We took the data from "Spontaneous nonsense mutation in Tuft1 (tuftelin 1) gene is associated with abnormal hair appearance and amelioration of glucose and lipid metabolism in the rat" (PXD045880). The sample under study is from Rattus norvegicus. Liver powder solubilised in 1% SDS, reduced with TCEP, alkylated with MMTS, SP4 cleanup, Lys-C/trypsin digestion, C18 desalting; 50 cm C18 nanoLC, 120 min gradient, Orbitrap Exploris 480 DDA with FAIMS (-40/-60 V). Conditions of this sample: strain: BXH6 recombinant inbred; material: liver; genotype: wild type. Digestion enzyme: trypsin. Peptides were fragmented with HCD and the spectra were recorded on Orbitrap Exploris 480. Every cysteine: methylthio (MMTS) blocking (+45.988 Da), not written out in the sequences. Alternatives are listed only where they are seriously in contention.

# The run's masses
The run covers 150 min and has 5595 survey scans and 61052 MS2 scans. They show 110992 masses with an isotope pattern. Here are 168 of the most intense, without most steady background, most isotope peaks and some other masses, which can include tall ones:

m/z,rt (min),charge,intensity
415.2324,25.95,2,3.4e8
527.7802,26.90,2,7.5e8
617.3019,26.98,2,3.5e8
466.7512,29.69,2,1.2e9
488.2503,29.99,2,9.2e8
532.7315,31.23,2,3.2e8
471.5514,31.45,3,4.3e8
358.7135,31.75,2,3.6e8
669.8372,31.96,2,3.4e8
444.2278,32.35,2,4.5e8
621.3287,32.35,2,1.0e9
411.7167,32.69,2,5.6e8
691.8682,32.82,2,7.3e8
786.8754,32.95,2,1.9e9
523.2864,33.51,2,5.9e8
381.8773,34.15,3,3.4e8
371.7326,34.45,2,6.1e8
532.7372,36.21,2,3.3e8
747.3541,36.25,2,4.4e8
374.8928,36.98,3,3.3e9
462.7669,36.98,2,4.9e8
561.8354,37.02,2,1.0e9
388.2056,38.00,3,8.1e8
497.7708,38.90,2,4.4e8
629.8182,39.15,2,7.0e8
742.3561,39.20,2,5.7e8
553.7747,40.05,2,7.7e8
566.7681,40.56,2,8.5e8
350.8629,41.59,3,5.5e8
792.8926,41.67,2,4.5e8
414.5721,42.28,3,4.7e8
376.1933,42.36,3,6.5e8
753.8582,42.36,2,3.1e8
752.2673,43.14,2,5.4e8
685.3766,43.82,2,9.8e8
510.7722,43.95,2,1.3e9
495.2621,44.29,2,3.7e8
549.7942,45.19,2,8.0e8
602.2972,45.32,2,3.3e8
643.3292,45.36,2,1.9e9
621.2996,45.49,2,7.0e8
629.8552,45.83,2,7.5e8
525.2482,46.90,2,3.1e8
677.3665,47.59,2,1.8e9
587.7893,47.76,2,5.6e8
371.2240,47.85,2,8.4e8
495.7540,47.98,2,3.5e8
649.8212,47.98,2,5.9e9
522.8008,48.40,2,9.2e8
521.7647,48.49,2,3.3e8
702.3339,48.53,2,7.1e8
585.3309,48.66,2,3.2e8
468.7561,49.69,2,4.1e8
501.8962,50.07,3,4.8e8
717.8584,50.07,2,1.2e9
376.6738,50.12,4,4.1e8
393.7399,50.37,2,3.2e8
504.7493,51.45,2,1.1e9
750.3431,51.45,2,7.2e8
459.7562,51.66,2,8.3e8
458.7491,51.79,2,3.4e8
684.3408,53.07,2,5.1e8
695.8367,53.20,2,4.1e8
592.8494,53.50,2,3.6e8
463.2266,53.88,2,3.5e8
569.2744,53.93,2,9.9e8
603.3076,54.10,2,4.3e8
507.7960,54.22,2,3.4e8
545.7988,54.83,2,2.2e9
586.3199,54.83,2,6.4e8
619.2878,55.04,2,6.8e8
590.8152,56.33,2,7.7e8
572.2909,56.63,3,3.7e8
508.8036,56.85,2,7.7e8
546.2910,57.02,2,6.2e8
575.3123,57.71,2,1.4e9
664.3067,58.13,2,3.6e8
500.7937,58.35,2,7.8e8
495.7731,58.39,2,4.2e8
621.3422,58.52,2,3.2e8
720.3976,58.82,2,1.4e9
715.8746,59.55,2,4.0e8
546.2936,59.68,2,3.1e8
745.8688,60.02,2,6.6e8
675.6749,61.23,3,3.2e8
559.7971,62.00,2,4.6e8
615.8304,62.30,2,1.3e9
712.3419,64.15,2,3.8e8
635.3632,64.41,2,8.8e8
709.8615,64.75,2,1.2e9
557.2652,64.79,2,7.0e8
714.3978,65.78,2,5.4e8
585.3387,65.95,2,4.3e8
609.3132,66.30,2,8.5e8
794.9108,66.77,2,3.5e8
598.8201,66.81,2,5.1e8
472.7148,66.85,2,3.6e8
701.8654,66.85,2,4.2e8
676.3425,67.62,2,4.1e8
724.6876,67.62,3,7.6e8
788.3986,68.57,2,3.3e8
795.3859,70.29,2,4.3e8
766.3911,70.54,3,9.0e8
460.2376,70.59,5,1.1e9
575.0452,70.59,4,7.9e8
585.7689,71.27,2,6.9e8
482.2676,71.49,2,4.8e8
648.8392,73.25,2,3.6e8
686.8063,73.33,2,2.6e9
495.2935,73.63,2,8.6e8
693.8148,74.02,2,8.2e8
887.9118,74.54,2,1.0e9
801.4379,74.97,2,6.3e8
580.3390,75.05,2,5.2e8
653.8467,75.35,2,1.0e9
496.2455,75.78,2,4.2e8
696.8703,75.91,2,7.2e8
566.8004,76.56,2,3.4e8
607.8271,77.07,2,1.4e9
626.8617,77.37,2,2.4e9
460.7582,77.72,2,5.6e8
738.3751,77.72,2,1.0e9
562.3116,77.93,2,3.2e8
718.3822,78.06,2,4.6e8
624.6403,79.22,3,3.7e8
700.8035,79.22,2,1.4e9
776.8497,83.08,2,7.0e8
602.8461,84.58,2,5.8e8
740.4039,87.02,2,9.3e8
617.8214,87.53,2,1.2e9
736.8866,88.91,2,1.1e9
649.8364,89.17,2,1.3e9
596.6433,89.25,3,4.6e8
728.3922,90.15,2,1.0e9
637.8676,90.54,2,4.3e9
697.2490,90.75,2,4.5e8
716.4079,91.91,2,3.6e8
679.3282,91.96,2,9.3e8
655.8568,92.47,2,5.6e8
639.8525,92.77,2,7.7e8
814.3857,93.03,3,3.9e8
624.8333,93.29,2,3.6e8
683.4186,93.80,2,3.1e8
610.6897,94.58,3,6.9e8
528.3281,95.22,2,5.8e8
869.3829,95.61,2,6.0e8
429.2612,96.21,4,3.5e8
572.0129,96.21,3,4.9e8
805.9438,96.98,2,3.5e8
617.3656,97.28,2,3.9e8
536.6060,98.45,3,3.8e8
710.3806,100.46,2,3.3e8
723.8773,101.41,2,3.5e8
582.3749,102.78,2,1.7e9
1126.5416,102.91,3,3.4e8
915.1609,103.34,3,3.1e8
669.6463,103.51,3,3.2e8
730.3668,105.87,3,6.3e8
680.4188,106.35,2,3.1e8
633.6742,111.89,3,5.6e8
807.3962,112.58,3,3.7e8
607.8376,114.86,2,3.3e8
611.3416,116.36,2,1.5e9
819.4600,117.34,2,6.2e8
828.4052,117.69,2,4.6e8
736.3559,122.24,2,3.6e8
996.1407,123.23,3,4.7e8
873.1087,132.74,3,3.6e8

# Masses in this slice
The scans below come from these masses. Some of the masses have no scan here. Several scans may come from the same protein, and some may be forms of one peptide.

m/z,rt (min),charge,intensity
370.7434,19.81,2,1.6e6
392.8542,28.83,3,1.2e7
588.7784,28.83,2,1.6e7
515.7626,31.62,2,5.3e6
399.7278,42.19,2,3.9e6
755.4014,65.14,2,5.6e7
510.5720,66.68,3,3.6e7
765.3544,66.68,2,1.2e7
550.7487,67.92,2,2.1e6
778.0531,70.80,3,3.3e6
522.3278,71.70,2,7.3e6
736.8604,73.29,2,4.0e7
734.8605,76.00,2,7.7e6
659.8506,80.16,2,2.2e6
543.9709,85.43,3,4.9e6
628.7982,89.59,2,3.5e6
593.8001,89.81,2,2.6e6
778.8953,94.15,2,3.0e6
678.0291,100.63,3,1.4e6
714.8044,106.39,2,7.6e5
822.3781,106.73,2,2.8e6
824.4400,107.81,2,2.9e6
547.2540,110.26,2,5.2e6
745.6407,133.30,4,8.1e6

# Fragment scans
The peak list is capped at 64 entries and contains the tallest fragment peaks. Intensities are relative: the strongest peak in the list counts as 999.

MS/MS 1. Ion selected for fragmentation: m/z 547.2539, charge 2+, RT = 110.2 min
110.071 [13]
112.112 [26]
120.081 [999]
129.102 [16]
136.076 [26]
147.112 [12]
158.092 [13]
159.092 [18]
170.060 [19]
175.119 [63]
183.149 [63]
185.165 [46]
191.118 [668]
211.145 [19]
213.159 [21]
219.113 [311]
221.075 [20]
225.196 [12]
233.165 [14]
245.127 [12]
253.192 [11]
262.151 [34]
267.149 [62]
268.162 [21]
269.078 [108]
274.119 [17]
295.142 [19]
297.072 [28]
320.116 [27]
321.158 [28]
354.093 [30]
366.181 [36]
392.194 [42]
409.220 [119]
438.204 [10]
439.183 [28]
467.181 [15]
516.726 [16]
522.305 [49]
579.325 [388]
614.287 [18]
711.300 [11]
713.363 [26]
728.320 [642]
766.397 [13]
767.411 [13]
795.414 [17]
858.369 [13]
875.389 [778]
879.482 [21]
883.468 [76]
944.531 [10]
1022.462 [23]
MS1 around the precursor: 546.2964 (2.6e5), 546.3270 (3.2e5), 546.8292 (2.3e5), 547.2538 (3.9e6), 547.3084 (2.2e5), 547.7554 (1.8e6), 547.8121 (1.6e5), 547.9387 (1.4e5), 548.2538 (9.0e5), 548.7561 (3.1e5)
Interpreted peaks: y1 +R 175.12, y2 +S 262.15, y3 +F 409.22, y4 +I 522.31, y5 +G 579.33, y6 +C 728.32, y7 +F 875.39, y7 2+ 438.20, y8 +F 1022.46, b2 +AF 219.11, b3 +F 366.18, y1-NH3 158.09, y2-NH3 245.13, y3-NH3 392.19, y6-NH3 711.30, y7-NH3 858.37, a2 191.12, int. FF-CO 267.15, int. FC-CO 269.08, int. FF 295.14, int. FC 297.07, int. FCG 354.09, int. FCGI 467.18, imm F 120.08
First choice: AFFCGIFSR - 0.99
From: 3-keto-steroid reductase/17-beta-hydroxysteroid dehydrogenase 7 (Hsd17b7, Q62904)

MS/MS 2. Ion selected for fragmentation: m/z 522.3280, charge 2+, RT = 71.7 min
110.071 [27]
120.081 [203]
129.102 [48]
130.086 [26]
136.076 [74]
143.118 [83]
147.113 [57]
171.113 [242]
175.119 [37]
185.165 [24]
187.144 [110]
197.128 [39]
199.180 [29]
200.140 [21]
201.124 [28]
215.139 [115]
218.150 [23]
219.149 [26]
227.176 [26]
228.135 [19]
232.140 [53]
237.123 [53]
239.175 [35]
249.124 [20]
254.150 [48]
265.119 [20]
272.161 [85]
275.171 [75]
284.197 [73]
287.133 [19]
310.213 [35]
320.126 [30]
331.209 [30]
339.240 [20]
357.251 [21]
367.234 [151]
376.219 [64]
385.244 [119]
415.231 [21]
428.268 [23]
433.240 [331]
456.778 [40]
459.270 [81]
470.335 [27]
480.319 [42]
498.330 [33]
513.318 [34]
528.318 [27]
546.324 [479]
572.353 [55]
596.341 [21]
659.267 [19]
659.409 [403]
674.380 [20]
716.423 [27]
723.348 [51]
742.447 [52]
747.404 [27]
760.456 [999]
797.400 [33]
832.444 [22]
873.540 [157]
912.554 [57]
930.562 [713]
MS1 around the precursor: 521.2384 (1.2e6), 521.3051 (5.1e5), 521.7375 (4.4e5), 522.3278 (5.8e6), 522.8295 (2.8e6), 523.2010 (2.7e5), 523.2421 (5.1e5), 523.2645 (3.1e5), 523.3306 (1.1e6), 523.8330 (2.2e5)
Interpreted peaks: y1 +K 147.11, y2 +A 218.15, y3 +G 275.17, y4 +T 376.22, y5 +G 433.24, y6 +L 546.32, y7 +I 659.41, y8 +T 760.46, y9 +I 873.54, y10 +G 930.56, b2 +IG 171.11, b3 +I 284.20, b4 +T 385.24, b5 +I 498.33, y1-H2O 129.10, y1-NH3 130.09, y2-H2O 200.14, y2-NH3 201.12, y5-H2O 415.23, y6-H2O 528.32, y8-H2O 742.45, y9-H2O 2+ 428.27, y10-H2O 912.55, y10-H2O 2+ 456.78, b4-H2O 367.23, b5-H2O 480.32, a2 143.12, a4 357.25, a5 470.34, prec-H2O 2+ 513.32, int. IT-CO 187.14, int. IT-H2O 197.13, int. IL-CO 199.18, int. IT 215.14, int. IL 227.18, int. GIT-H2O 254.15, int. GIT 272.16, int. GTGA 287.13
First choice: IGITILGTGAK - 0.99
From: Acetoacetyl-CoA synthetase (Aacs, Q9JMI1)
Probably mixed in: GDFCIQVGR (2+), giving y1 175.12, y2 232.14, b3 320.13, y3 331.21, y4 459.27, y5 572.35

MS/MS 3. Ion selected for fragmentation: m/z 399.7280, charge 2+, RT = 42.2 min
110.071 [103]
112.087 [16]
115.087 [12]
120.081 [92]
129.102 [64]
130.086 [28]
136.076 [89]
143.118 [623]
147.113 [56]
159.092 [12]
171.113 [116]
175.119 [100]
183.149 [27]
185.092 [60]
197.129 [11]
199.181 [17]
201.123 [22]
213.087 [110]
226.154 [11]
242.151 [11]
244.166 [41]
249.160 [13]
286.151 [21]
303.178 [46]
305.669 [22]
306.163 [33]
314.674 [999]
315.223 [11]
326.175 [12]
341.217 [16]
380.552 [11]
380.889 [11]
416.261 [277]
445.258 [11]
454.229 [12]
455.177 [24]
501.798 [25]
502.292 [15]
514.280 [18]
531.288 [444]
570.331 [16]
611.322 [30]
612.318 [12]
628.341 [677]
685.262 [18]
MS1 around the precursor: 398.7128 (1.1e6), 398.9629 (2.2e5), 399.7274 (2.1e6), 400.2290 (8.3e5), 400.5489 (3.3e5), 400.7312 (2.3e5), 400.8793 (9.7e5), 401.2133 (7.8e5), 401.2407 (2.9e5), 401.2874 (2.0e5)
Interpreted peaks: y1 +R 175.12, y2 +Q 303.18, y3 +L 416.26, y4 +D 531.29, y5 +P 628.34, y5 2+ 314.67, b2 +GL 171.11, y2-NH3 286.15, y5-H2O 2+ 305.67, y5-NH3 2+ 306.16, a2 143.12, int. PD-CO 185.09, int. PD 213.09, int. LQ 242.15, int. PDLQ 454.23, imm R-NH3 112.09
First choice: GLPDLQR - 0.98
From: Acetoacetyl-CoA synthetase (Aacs, Q9JMI1)

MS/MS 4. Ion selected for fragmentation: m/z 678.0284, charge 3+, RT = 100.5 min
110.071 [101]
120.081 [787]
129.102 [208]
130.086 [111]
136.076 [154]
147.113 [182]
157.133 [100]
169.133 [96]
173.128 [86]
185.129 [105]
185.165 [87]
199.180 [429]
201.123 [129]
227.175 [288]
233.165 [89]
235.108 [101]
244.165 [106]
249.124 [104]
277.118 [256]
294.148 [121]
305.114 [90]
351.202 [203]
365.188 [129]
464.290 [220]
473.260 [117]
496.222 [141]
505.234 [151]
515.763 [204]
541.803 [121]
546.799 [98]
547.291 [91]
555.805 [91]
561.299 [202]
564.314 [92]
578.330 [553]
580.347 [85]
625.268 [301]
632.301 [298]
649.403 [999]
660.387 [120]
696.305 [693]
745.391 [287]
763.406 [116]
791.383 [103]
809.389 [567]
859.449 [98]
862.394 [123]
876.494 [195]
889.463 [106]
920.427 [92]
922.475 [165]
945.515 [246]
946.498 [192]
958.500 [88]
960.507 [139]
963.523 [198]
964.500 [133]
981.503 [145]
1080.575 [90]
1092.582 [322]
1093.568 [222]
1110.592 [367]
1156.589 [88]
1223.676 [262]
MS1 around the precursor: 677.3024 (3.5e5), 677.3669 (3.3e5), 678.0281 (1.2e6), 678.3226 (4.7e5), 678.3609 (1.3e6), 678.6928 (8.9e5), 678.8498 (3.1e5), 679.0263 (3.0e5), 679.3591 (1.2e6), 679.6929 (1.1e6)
Interpreted peaks: y1 +K 147.11, y2 +M(+15.99) 294.15, y3 +A 365.19, y4 +M 496.22, y5 +E 625.27, y6 +A 696.31, y7 +L 809.39, y8 +L 922.48, b2 +LL 227.18, b8 876.49, b9 +S 963.52, b10 +F 1110.59, b10 2+ 555.81, b11 +L 1223.68, y1-H2O 129.10, y1-NH3 130.09, y2-NH3 277.12, y7-CH4SO 745.39, y7-H2O 791.38, b9-H2O 945.52, b9-NH3 946.50, b9-H2O 2+ 473.26, b10-H2O 1092.58, b10-NH3 1093.57, b10-H2O 2+ 546.80, b10-NH3 2+ 547.29, a2 199.18, int. LA-CO 157.13, int. LA 185.13, int. SF 235.11, imm H 110.07, imm F 120.08
First choice: LLVEHQGVSFLLAEMAM(+15.99)K - 0.98
From: Medium-chain specific acyl-CoA dehydrogenase, mitochondrial (Acadm, P08503)

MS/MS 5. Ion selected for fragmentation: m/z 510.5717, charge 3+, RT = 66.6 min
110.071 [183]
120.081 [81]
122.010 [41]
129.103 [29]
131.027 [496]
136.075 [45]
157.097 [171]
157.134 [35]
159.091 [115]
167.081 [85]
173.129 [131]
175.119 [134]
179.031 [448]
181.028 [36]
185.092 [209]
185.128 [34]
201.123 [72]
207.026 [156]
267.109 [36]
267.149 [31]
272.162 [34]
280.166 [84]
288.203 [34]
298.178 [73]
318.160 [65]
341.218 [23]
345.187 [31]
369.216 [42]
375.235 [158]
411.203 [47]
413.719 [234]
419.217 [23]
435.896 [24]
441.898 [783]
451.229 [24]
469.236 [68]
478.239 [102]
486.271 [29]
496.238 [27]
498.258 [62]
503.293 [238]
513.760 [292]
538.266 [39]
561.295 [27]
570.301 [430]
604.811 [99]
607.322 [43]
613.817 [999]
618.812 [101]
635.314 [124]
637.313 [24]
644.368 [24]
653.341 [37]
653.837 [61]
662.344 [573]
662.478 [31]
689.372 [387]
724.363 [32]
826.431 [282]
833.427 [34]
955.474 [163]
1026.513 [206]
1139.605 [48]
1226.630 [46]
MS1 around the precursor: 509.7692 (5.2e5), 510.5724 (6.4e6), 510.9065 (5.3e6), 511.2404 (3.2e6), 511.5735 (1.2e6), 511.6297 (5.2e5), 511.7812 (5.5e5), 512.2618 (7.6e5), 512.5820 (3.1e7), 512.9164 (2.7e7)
Interpreted peaks: y1 +R 175.12, y2 +I 288.20, y3 +S 375.24, y4 +Q 503.29, y5 +W 689.37, y5 2+ 345.19, y6 +H 826.43, y6 2+ 413.72, y7 +E 955.47, y7 2+ 478.24, y8 +A 1026.51, y8 2+ 513.76, y9 +L 1139.61, y9 2+ 570.30, y10 +S 1226.63, y10 2+ 613.82, y11 2+ +P 662.34, y11 3+ 441.90, b2 +GC 207.03, y4-NH3 486.27, y7-H2O 2+ 469.24, y9-H2O 2+ 561.30, y10-H2O 2+ 604.81, y11-H2O 2+ 653.34, a2 179.03, int. PS-CO 157.10, int. LA-CO 157.13, int. PS-H2O 167.08, int. SL-CO 173.13, int. PS 185.09, int. LA 185.13, int. SL 201.12, int. EH 267.11, int. SLA 272.16, int. PSL-H2O 280.17, int. PSL 298.18, int. PSLA 369.22, int. LAEH 451.23, int. PSLAE 498.26, int. PSLAEH 635.31, imm H 110.07, imm W 159.09
First choice: GCPSLAEHWQSIR - 0.99
From: Microsomal triglyceride transfer protein large subunit (Mttp, D4A1W8)

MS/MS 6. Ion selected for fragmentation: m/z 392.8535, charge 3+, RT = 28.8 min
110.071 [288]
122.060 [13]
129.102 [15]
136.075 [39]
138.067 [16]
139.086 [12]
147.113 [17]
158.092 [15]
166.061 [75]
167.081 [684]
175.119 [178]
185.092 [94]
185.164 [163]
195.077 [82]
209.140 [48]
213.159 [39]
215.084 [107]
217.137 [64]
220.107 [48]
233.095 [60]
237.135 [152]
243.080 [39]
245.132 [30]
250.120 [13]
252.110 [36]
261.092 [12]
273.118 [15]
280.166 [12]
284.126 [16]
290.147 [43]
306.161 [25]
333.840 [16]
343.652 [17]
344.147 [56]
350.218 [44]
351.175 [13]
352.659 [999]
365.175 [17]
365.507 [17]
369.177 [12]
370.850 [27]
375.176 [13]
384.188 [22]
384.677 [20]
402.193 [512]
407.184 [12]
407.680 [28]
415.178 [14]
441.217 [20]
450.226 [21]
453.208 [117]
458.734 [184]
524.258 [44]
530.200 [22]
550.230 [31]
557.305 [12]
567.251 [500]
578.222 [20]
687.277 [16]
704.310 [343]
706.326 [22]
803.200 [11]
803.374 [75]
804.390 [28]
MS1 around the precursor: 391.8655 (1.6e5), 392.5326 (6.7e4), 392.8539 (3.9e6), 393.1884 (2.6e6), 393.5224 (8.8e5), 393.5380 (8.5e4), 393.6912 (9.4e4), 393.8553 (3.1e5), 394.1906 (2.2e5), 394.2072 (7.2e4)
Interpreted peaks: y1 +R 175.12, y2 +D 290.15, y3 +Y 453.21, y4 +N 567.25, y4 2+ 284.13, y5 +H 704.31, y5 2+ 352.66, y6 +V 803.37, y6 2+ 402.19, y7 2+ +I 458.73, y7 3+ 306.16, y8 2+ +M 524.26, b2 +EM 261.09, y1-NH3 158.09, y2-NH3 273.12, y4-NH3 550.23, y5-NH3 687.28, y5-H2O 2+ 343.65, y5-NH3 2+ 344.15, y7-NH3 2+ 450.23, b2-H2O 243.08, b6-H2O 706.33, a2 233.10, int. IV-CO 185.16, int. VH-CO 209.14, int. IV 213.16, int. MI-CO 217.14, int. VH 237.14, int. MI 245.13, int. HN 252.11, int. IVH 350.22, int. VHN 351.18, int. HNYD 530.20, imm H 110.07, imm Y 136.08
First choice: EMIVHNYDR - 0.99
From: Microsomal triglyceride transfer protein large subunit (Mttp, D4A1W8)

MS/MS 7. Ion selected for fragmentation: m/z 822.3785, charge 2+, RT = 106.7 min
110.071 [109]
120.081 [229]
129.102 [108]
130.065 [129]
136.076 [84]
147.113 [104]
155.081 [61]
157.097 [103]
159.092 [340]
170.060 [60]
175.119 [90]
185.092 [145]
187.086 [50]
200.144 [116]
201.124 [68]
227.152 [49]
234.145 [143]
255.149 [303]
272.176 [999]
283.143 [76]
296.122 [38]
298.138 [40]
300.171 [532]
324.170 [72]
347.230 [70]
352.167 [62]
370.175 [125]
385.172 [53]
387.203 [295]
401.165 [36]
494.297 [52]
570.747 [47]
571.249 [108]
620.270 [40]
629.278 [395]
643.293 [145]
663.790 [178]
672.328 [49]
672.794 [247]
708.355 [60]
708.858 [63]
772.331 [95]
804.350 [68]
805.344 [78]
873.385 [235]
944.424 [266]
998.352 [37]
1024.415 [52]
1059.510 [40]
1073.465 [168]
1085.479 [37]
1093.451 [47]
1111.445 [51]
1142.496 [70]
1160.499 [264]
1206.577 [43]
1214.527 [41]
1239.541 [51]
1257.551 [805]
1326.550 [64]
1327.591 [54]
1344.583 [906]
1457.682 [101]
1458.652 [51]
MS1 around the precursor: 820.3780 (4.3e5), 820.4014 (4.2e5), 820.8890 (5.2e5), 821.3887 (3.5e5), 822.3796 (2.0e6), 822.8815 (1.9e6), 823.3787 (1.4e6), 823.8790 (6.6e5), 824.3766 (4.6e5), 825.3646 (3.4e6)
Interpreted peaks: y1 +K 147.11, y2 +S 234.15, y3 +L 347.23, y4 +F 494.30, y5 +C 643.29, y6 +E 772.33, y7 +T 873.39, y8 +A 944.42, y9 +E 1073.47, y10 +S 1160.50, y11 +P 1257.55, y11 2+ 629.28, y12 +S 1344.58, y12 2+ 672.79, b2 +WL 300.17, b3 +S 387.20, y1-H2O 129.10, y10-H2O 1142.50, y11-H2O 1239.54, y11-H2O 2+ 620.27, y12-H2O 2+ 663.79, a2 272.18, int. SP-CO 157.10, int. SP 185.09, int. LS 201.12, int. PSEA 385.17, int. SPSE 401.17, imm F 120.08, imm W 159.09
First choice: WLSPSEATECFLSK - 0.99
From: Acyl-coenzyme A diphosphatase NUDT19 (Nudt19, Q6AYD9)

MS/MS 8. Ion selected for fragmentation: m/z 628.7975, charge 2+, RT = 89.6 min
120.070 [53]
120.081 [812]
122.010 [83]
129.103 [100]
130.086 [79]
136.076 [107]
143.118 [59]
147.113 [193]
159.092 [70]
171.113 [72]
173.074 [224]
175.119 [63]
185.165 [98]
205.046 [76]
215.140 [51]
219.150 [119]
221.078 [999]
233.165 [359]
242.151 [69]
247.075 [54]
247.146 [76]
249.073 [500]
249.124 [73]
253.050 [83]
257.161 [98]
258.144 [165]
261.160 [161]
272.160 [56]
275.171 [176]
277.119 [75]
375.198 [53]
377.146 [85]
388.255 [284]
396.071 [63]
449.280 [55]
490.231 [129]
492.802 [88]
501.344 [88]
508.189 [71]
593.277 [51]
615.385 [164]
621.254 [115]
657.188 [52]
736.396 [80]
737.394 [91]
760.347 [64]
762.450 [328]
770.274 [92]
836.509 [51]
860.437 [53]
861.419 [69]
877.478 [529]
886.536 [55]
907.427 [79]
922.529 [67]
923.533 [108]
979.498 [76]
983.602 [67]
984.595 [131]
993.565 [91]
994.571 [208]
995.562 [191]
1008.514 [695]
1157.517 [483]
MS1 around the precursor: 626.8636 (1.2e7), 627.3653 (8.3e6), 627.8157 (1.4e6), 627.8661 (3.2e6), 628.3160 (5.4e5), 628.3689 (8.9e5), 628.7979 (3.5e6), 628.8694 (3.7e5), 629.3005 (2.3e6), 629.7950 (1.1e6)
Interpreted peaks: y1 +K 147.11, y2 +Q 275.17, y3 +I 388.26, y4 +I 501.34, y5 +N 615.39, y6 +F 762.45, y7 +D 877.48, y8 +M 1008.51, y9 +C 1157.52, b2 +VC 249.07, y1-H2O 129.10, y1-NH3 130.09, y2-H2O 257.16, y2-NH3 258.14, a2 221.08, int. IQ 242.15, int. MD 247.08, int. DFN 377.15, int. CMD 396.07, int. DFNI 490.23, int. MDFN 508.19, imm F 120.08
First choice: VCMDFNIIQK - 0.99
From: Isoleucine--tRNA ligase, cytoplasmic (Iars1, F1LS86)

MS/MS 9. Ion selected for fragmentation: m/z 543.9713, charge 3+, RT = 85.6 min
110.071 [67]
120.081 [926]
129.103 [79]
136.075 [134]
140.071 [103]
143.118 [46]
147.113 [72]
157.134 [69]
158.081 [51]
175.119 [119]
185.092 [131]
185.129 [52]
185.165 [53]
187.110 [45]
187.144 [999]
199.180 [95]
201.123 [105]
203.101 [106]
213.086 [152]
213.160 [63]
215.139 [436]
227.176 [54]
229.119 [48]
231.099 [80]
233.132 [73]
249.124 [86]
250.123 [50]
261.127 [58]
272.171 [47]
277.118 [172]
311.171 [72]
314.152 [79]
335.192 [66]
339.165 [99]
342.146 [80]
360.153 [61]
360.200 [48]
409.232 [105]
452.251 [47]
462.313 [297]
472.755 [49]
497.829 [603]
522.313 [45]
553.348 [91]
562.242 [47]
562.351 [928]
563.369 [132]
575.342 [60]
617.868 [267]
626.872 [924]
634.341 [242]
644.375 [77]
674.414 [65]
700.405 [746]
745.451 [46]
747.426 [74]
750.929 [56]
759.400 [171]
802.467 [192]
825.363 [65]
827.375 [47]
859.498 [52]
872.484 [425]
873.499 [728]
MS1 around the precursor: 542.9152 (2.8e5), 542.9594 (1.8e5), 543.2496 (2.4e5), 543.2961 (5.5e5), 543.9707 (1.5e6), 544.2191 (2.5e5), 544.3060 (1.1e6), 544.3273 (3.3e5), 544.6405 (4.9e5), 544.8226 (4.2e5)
Interpreted peaks: y1 +R 175.12, y2 +P 272.17, y8 2+ 462.31, y9 2+ +A 497.83, y10 2+ +E 562.35, y11 2+ +E 626.87, y12 2+ +F 700.41, y13 2+ +T 750.93, b2 +ET 231.10, y10-H2O 2+ 553.35, y11-H2O 2+ 617.87, b2-H2O 213.09, b3-H2O 360.15, a2 203.10, int. VL-CO 185.17, int. LL-CO 199.18, int. VL 213.16, int. LL 227.18, int. TF 249.12, int. FE 277.12, imm F 120.08
First choice: ETFEEAGVLLLRPR - 0.99
From: Acyl-coenzyme A diphosphatase NUDT19 (Nudt19, Q6AYD9)

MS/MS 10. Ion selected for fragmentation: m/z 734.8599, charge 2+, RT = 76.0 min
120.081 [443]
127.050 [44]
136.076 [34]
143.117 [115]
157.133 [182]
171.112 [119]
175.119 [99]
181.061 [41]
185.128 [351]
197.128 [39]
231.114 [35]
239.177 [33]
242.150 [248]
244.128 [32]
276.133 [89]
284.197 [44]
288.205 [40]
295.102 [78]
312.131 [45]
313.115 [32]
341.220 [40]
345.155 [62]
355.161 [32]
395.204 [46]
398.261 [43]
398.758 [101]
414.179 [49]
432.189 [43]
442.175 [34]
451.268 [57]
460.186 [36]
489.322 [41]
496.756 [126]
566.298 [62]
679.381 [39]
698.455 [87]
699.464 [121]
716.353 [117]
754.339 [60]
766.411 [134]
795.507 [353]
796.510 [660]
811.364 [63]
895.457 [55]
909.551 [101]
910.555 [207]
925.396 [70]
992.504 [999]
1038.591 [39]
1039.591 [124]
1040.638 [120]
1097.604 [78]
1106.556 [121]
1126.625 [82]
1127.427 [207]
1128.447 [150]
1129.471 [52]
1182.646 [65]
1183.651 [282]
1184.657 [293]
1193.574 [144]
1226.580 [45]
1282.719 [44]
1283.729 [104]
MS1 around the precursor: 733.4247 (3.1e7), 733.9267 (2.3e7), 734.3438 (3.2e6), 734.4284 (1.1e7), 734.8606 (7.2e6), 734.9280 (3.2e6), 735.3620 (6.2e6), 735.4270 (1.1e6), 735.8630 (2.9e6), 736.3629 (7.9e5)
Interpreted peaks: y1 +R 175.12, y3 +LY 451.27, y4 +D 566.30, y5 +L 679.38, y6 +S 766.41, y7 +E 895.46, y8 +P 992.50, y8 2+ 496.76, y9 +N 1106.56, y10 +S 1193.57, b3 +GAF 276.13, b4-H2O 345.16, b5-NH3 460.19, imm F 120.08, imm Y 136.08
First choice: GAFSNPESLDLYR - 0.99
From: Acetoacetyl-CoA synthetase (Aacs, Q9JMI1)
Probably mixed in: ALVGSENPPLTVIR (2+), giving b2 185.13, b3 284.20, y2 288.21, b4 341.22, y6 698.46, y7 795.51, y8 909.55, y9 1038.59, y11 1182.65

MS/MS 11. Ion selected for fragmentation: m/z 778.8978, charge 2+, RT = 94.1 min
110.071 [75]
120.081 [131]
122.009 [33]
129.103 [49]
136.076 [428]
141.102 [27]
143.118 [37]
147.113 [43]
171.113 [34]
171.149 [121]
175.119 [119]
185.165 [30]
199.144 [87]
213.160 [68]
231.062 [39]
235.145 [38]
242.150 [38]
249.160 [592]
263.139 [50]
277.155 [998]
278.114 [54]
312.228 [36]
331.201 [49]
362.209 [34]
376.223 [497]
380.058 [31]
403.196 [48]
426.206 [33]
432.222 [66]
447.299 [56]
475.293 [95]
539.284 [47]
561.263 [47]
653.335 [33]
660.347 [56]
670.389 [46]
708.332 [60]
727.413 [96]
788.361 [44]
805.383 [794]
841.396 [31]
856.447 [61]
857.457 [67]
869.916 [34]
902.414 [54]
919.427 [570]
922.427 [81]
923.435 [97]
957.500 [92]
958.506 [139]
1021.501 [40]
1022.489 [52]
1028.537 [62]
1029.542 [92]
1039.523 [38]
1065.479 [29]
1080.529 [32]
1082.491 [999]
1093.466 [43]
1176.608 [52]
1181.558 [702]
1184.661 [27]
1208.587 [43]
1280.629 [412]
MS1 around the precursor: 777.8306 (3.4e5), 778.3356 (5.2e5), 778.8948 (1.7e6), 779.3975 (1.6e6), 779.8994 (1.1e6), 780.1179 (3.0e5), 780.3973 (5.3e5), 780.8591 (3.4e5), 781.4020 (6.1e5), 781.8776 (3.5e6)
Interpreted peaks: y1 +R 175.12, y3 +QE 432.22, y4 +E 561.26, y5 +F 708.33, y6 +P 805.38, y6 2+ 403.20, y7 +N 919.43, y8 +Y 1082.49, y9 +V 1181.56, y10 +V 1280.63, b2 +YL 277.16, b3 +V 376.22, b4 +V 475.29, y6-NH3 788.36, a2 249.16, a4 447.30, int. VV-CO 171.15, int. LV-CO 185.17, int. VV 199.14, int. LV 213.16, int. VY-CO 235.15, int. VY 263.14, int. YN 278.11, int. LVV 312.23, int. VVY 362.21, imm F 120.08, imm Y 136.08
First choice: YLVVYNPFEQER - 0.99
From: Alpha-mannosidase 2 (Man2a1, P28494)

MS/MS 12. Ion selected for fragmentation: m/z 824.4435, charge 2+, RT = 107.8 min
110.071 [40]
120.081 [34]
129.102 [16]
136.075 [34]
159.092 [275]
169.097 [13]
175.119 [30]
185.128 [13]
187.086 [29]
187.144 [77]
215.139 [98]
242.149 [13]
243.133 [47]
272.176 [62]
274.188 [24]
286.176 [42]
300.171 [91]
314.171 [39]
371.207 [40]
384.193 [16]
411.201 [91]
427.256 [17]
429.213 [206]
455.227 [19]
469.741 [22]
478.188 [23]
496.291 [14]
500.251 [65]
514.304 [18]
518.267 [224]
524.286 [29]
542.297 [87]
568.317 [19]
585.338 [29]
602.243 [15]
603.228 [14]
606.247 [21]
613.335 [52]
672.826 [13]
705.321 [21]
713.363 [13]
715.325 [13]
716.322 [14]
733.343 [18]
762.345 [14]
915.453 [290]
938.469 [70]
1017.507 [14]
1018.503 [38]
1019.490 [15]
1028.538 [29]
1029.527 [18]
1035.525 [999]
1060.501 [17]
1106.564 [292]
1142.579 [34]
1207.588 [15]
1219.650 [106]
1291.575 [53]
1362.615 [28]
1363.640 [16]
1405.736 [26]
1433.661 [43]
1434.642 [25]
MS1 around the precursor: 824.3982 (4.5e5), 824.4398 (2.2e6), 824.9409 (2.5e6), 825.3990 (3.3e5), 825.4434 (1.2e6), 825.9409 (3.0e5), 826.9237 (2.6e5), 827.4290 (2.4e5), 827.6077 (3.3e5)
Interpreted peaks: y1 +R 175.12, y2 +V 274.19, y5 +FYE 713.36, y7 +PQ 938.47, y7 2+ 469.74, y8 +P 1035.53, y8 2+ 518.27, y9 +A 1106.56, y10 +L 1219.65, y11 +W 1405.74, b2 +EI 243.13, b3 +W 429.21, b4 +L 542.30, b5 +A 613.34, y8-H2O 1017.51, y8-NH3 1018.50, b3-H2O 411.20, b4-H2O 524.29, a2 215.14, a4 514.30, a5 585.34, int. AP 169.10, int. LA 185.13, int. IW-CO 272.18, int. IW 300.17, int. WLA 371.21, int. PPQFYE 762.35, imm F 120.08, imm Y 136.08, imm W 159.09
First choice: EIWLAPPQFYEVR - 0.90
From: Acyl-coenzyme A diphosphatase NUDT19 (Nudt19, Q6AYD9)
Probably mixed in: TIAACNLPIVQGPCR (2+), giving b3 286.18, y4 478.19, y5 606.25, y6 705.32, y8 915.45, y9 1028.54, y10 1142.58, y11 1291.58, y12 1362.62, y13 1433.66

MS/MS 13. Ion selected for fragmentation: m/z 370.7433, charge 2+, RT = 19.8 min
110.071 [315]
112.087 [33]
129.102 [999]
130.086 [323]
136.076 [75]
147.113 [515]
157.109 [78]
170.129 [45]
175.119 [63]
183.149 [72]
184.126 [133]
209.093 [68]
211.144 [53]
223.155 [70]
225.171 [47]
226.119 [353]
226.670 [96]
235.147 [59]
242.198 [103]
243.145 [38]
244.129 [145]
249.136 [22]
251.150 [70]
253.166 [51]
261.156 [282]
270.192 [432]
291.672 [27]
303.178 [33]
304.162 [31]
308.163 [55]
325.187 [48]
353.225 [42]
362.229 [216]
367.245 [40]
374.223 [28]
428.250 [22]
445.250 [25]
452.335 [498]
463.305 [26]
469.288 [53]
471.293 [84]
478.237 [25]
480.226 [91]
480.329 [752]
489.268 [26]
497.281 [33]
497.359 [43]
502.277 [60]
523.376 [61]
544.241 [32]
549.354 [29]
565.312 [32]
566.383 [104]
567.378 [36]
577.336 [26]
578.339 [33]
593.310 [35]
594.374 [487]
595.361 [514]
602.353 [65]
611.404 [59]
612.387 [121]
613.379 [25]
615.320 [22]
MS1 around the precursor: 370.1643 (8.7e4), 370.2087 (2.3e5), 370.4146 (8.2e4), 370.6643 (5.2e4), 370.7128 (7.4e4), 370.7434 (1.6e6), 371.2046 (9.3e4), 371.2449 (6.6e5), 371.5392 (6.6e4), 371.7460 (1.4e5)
Interpreted peaks: no ion series assigned
First choice: no peptide assigned

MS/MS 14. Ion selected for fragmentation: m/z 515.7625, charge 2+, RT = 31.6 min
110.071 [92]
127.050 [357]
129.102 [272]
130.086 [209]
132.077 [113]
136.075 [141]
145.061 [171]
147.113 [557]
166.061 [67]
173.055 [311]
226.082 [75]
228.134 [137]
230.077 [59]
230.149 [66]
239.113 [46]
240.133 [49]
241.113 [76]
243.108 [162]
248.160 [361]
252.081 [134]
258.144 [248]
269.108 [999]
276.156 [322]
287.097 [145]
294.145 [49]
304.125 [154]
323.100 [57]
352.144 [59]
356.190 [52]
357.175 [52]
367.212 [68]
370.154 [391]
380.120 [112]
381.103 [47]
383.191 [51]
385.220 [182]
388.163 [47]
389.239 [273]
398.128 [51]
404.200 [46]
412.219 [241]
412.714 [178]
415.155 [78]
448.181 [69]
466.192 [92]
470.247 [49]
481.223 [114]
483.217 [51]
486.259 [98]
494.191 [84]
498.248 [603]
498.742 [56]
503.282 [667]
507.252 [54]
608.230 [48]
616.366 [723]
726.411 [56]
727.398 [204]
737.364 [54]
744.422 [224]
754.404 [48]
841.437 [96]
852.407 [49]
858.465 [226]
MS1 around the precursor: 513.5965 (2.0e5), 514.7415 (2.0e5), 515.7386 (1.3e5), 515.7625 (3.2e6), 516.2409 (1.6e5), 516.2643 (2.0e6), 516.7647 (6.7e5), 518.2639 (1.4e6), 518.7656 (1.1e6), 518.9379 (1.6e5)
Interpreted peaks: y1 +K 147.11, y2 +E 276.16, y3 +L 389.24, y4 +N 503.28, y5 +L 616.37, y6 +Q 744.42, y7 +N 858.47, b2 +GD 173.06, b3 +N 287.10, b4 +Q 415.16, y1-H2O 129.10, y1-NH3 130.09, y2-H2O 258.14, y4-NH3 486.26, y6-H2O 726.41, y6-NH3 727.40, y7-NH3 841.44, b4-NH3 398.13, a2 145.06, prec-NH3 2+ 507.25, int. LN 228.13, int. DN 230.08, int. NQ 243.11, int. NQL 356.19, int. NLE 357.18
First choice: GDNQLNLEK - 0.99
From: Isoleucine--tRNA ligase, cytoplasmic (Iars1, F1LS86)

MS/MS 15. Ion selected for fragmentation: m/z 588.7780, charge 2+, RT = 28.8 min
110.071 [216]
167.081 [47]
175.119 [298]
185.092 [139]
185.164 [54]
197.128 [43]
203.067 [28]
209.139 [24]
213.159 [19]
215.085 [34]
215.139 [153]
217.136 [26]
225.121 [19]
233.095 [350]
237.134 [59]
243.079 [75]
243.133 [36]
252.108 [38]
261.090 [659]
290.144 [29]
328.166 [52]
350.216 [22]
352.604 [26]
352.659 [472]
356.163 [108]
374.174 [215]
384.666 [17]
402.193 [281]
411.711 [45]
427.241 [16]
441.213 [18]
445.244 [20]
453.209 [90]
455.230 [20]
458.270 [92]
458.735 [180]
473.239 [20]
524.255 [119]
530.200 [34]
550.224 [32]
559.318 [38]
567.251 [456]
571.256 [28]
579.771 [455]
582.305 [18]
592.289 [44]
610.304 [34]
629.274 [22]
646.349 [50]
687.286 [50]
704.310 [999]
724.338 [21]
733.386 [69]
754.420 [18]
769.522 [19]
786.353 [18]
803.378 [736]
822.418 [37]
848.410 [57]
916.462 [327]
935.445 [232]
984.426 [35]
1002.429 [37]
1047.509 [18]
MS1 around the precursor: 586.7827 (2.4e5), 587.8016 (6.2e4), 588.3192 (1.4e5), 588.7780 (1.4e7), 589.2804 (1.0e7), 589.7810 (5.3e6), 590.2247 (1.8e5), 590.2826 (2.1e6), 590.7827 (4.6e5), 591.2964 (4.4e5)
Same neutral mass as scan 6, in a different charge state and at about the same time. The peaks in common include scan 6's y3, y4, y5, y5 2+, y6, y6 2+, y7 2+ and y8 2+.
Interpreted peaks: y1 +R 175.12, y2 +D 290.14, y3 +Y 453.21, y4 +N 567.25, y5 +H 704.31, y5 2+ 352.66, y6 +V 803.38, y6 2+ 402.19, y7 +I 916.46, y7 2+ 458.74, y8 +M 1047.51, y8 2+ 524.26, b2 +EM 261.09, b3 +I 374.17, b4 +V 473.24, b5 +H 610.30, b6 +N 724.34, b8 +YD 1002.43, y4-NH3 550.22, y5-NH3 687.29, y6-NH3 786.35, b2-H2O 243.08, b3-H2O 356.16, b4-H2O 455.23, b5-H2O 592.29, b8-H2O 984.43, a2 233.10, a4 445.24, a5 582.31, prec-H2O 2+ 579.77, int. IV-CO 185.16, int. VH-CO 209.14, int. IV 213.16, int. VH 237.13, int. HN 252.11, int. IVH 350.22, int. HNYD 530.20, imm H 110.07
First choice: EMIVHNYDR - 0.99
From: Microsomal triglyceride transfer protein large subunit (Mttp, D4A1W8)
Probably mixed in: EISDSSTPVSR (2+), giving b2 243.13, y4 458.27, y5 559.32, y6 646.35, y7 733.39, y8 848.41, y9 935.45

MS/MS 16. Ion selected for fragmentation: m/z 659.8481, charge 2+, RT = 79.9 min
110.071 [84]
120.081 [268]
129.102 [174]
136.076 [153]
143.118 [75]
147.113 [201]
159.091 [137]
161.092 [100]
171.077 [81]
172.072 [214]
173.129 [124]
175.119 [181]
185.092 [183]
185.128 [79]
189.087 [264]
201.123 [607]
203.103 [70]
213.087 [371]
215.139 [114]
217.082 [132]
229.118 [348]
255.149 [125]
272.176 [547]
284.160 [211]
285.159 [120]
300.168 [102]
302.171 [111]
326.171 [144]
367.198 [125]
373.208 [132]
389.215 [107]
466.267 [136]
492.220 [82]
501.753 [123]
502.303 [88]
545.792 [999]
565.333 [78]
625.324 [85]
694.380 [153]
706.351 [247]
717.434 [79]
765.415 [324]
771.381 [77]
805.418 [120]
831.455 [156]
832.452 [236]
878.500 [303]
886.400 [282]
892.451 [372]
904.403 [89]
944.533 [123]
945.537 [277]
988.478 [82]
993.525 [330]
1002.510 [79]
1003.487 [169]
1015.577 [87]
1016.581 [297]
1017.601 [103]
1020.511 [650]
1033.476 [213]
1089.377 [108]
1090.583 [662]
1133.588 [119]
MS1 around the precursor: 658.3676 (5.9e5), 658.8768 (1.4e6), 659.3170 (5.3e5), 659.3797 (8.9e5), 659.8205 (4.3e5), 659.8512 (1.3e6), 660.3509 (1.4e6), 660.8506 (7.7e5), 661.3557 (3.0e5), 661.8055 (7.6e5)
Interpreted peaks: y1 +K 147.11, y3 +GY 367.20, y4 +V 466.27, y5 +V 565.33, y6 +E 694.38, y7 +A 765.42, y8 +L 878.50, y9 +D 993.53, y10 +P 1090.58, y10 2+ 545.79, b2 +VE 229.12, b3 +P 326.17, b6 +DLA 625.32, y1-H2O 129.10, a2 201.12, imm Y 136.08
First choice: VEPDLAEVVGYK - 0.99
From: Acyl-coenzyme A diphosphatase NUDT19 (Nudt19, Q6AYD9)
Probably mixed in: TSIAIDTIINQK (2+), giving b2 189.09, b3 302.17, b4 373.21, y3 389.22, y7 831.46, y9 1015.58

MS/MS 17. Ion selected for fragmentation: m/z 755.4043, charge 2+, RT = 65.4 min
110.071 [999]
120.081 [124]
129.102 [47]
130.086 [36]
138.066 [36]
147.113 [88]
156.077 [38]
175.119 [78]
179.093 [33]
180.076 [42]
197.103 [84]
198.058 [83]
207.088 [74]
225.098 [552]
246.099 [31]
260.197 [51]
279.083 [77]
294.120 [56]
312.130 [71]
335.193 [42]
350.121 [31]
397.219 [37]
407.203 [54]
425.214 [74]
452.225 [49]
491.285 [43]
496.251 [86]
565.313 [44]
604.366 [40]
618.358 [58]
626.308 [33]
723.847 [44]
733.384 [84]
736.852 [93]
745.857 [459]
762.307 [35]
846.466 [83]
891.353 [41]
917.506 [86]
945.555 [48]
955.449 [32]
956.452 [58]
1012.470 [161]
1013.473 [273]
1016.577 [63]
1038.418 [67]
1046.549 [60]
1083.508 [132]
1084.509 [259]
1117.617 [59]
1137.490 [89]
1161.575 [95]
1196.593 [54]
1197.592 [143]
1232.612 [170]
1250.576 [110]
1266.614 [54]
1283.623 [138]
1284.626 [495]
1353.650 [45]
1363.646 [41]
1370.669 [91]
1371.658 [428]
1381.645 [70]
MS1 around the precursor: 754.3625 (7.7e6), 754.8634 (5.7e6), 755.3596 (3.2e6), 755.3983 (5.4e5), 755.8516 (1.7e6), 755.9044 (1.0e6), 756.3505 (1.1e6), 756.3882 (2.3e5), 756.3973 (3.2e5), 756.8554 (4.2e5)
Interpreted peaks: y1 +K 147.11, y3 +TS 335.19, y5 +GV 491.29, y6 +L 604.37, y9 +NQV 945.56, y10 +A 1016.58, y11 +T 1117.62, y1-H2O 129.10, y1-NH3 130.09, imm F 120.08
First choice: SGFTTANQVLGVTSK - 0.90
From: Microsomal triglyceride transfer protein large subunit (Mttp, D4A1W8)
Probably mixed in: M(+15.99)MADEALDSGLVSR (2+), giving y1 175.12, b2 279.08, b3 350.12, y6 618.36, y7 733.38, y8 846.47, y9 917.51, y10 1046.55, y11 1161.58, y12 1232.61, y13 1363.65

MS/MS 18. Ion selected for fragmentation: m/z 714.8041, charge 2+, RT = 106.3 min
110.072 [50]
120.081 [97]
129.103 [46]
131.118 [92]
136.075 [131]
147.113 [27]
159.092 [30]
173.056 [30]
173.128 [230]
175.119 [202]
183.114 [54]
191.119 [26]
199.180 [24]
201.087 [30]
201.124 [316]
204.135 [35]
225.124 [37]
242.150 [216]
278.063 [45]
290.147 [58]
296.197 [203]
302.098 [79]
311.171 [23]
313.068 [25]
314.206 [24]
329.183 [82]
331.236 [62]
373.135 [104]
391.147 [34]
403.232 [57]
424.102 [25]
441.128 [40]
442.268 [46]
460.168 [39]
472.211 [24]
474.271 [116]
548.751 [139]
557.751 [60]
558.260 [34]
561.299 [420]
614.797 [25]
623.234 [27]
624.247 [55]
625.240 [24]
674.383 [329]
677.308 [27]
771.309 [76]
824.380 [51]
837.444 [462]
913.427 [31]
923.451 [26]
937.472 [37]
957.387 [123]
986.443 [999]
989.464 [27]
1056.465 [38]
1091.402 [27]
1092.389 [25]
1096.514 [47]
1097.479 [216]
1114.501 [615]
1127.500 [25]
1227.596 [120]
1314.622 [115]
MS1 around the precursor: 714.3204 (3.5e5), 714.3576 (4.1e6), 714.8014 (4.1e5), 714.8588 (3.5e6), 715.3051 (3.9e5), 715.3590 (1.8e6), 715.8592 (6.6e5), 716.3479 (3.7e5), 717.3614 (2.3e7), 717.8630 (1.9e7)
Interpreted peaks: y1 +K 147.11, y2 +G 204.14, y6 624.25, y7 +F 771.31, y8 +W 957.39, y9 +V 1056.47, y10 +A 1127.50, b2 +DG 173.06, b3 +E 302.10, b4 +A 373.14, y1-H2O 129.10, imm F 120.08, imm W 159.09
First choice: DGEAVWFGCDVGK - 0.90
From: Bleomycin hydrolase (Blmh, P70645)

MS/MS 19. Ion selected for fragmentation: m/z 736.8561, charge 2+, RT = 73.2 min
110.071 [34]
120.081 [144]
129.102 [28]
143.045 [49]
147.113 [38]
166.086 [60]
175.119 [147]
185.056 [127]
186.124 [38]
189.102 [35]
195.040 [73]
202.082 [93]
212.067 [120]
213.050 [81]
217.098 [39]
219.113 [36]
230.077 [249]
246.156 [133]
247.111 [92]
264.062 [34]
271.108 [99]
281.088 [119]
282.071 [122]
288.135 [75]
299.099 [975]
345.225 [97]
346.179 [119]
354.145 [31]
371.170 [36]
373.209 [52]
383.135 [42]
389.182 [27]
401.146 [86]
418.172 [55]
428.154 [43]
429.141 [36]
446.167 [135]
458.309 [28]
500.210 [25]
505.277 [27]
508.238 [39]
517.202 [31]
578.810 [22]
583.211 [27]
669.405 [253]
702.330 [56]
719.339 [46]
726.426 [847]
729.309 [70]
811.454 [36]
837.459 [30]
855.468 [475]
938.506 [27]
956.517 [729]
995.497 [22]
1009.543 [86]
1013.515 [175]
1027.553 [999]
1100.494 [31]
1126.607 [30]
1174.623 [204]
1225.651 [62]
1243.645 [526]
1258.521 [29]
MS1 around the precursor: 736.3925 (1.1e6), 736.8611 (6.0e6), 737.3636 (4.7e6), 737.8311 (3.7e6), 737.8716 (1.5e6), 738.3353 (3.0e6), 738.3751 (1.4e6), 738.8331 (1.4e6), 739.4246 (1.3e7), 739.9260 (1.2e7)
Interpreted peaks: y1 +K 147.11, y3 +PE 373.21, y7 811.45, b9 1100.49, y1-H2O 129.10, imm H 110.07, imm F 120.08
First choice: FCLDHPLEVPEK - 0.80
From: Acyl-coenzyme A diphosphatase NUDT19 (Nudt19, Q6AYD9), if the peptide is right

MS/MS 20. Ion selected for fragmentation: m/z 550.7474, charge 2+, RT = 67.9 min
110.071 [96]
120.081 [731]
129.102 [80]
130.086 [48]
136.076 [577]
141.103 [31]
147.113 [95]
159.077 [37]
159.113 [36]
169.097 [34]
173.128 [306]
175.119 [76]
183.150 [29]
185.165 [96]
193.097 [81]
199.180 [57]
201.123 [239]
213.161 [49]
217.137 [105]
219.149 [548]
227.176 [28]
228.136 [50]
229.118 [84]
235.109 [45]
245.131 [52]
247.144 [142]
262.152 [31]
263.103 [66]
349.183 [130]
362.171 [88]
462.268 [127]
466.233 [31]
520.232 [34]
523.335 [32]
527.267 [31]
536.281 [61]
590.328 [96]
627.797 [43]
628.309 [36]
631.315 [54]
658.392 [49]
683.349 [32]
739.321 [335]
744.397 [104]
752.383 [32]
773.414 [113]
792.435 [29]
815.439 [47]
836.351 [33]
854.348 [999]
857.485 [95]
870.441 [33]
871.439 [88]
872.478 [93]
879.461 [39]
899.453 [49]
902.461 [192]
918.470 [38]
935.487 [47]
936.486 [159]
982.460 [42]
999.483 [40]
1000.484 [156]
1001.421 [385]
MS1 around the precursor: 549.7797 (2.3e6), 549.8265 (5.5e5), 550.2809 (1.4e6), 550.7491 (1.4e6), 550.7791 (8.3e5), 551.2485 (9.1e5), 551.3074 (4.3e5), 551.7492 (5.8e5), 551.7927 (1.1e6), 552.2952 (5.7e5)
Interpreted peaks: y1 +R 175.12, y2 +S 262.15, y3 +S 349.18, y4 +L 462.27, y5 +Q 590.33, y6 +C 739.32, y7 +D 854.35, y8 +F 1001.42, b2 +VF 247.14, b3 +D 362.17, a2 219.15, int. LS-CO 173.13, int. LS 201.12, int. FD-CO 235.11, int. FD 263.10, imm F 120.08
First choice: VFDCQLSSR - 0.99
From: Alpha-mannosidase 2 (Man2a1, P28494)

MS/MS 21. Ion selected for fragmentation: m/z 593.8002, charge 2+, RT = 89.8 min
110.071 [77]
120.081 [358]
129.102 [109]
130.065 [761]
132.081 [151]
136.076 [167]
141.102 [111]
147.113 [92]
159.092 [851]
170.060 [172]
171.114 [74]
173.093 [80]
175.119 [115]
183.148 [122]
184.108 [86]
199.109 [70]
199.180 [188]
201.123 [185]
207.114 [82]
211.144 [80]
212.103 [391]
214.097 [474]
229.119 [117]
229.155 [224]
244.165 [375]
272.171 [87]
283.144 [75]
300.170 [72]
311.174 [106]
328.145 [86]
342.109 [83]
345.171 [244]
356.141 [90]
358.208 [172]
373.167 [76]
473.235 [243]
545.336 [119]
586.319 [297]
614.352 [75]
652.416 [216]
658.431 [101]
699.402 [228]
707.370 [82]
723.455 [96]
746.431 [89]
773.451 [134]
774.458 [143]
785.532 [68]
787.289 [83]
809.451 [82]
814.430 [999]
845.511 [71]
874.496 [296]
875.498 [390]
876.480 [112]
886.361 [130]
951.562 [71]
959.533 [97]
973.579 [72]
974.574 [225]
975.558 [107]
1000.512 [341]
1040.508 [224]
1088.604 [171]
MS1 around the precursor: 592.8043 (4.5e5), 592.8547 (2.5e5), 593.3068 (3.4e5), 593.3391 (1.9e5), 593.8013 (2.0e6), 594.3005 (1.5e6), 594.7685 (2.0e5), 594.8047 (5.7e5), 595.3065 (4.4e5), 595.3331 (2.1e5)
Interpreted peaks: y1 +K 147.11, y2 +P 244.17, y3 +N 358.21, y4 +D 473.24, y5 +I 586.32, y6 +I 699.40, y7 +D 814.43, y8 +W 1000.51, b2 +WW 373.17, y1-H2O 129.10, a2 345.17, imm W 159.09
First choice: WWDIIDNPK - 0.99
From: Alpha-mannosidase 2 (Man2a1, P28494)

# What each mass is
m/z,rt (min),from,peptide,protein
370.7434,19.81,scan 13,not assigned,-
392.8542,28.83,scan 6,EMIVHNYDR,Mttp
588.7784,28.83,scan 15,EMIVHNYDR,Mttp
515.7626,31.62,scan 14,GDNQLNLEK,Iars1
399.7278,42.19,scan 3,GLPDLQR,Aacs
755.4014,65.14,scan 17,SGFTTANQVLGVTSK,Mttp
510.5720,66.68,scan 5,GCPSLAEHWQSIR,Mttp
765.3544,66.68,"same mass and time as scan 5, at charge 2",GCPSLAEHWQSIR,Mttp
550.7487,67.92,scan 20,VFDCQLSSR,Man2a1
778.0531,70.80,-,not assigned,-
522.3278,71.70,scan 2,IGITILGTGAK,Aacs
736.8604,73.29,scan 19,FCLDHPLEVPEK (uncertain),"Nudt19, if the peptide is right"
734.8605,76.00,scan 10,GAFSNPESLDLYR,Aacs
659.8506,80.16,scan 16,VEPDLAEVVGYK,Nudt19
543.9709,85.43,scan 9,ETFEEAGVLLLRPR,Nudt19
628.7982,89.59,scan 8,VCMDFNIIQK,Iars1
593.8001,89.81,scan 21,WWDIIDNPK,Man2a1
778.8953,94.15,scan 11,YLVVYNPFEQER,Man2a1
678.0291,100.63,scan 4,LLVEHQGVSFLLAEMAM(+15.99)K,Acadm
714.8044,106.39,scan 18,DGEAVWFGCDVGK,Blmh
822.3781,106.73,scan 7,WLSPSEATECFLSK,Nudt19
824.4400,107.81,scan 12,EIWLAPPQFYEVR,Nudt19
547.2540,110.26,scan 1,AFFCGIFSR,Hsd17b7
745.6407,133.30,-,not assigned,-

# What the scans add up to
- Scans 2, 3 and 10: 3 peptides of Acetoacetyl-CoA synthetase (Aacs, Q9JMI1). These scans cover residues 229-235, 373-383 and 652-664 of its 672 residues.
- Scans 5, 6, 15 and 17: 3 peptides of Microsomal triglyceride transfer protein large subunit (Mttp, D4A1W8). These scans cover residues 199-213, 300-312 and 599-607 of its 896 residues.
- Scans 7, 9, 12 and 16: 4 peptides of Acyl-coenzyme A diphosphatase NUDT19 (Nudt19, Q6AYD9). These scans cover residues 112-125 and 206-244 of its 357 residues. Scan 19 may belong here too.
- Scans 8 and 14: 2 peptides of Isoleucine--tRNA ligase, cytoplasmic (Iars1, F1LS86). These scans cover residues 335-344 and 1105-1113 of its 1262 residues.
- Scans 11, 20 and 21: 3 peptides of Alpha-mannosidase 2 (Man2a1, P28494). These scans cover residues 221-229, 649-660 and 1078-1086 of its 1148 residues.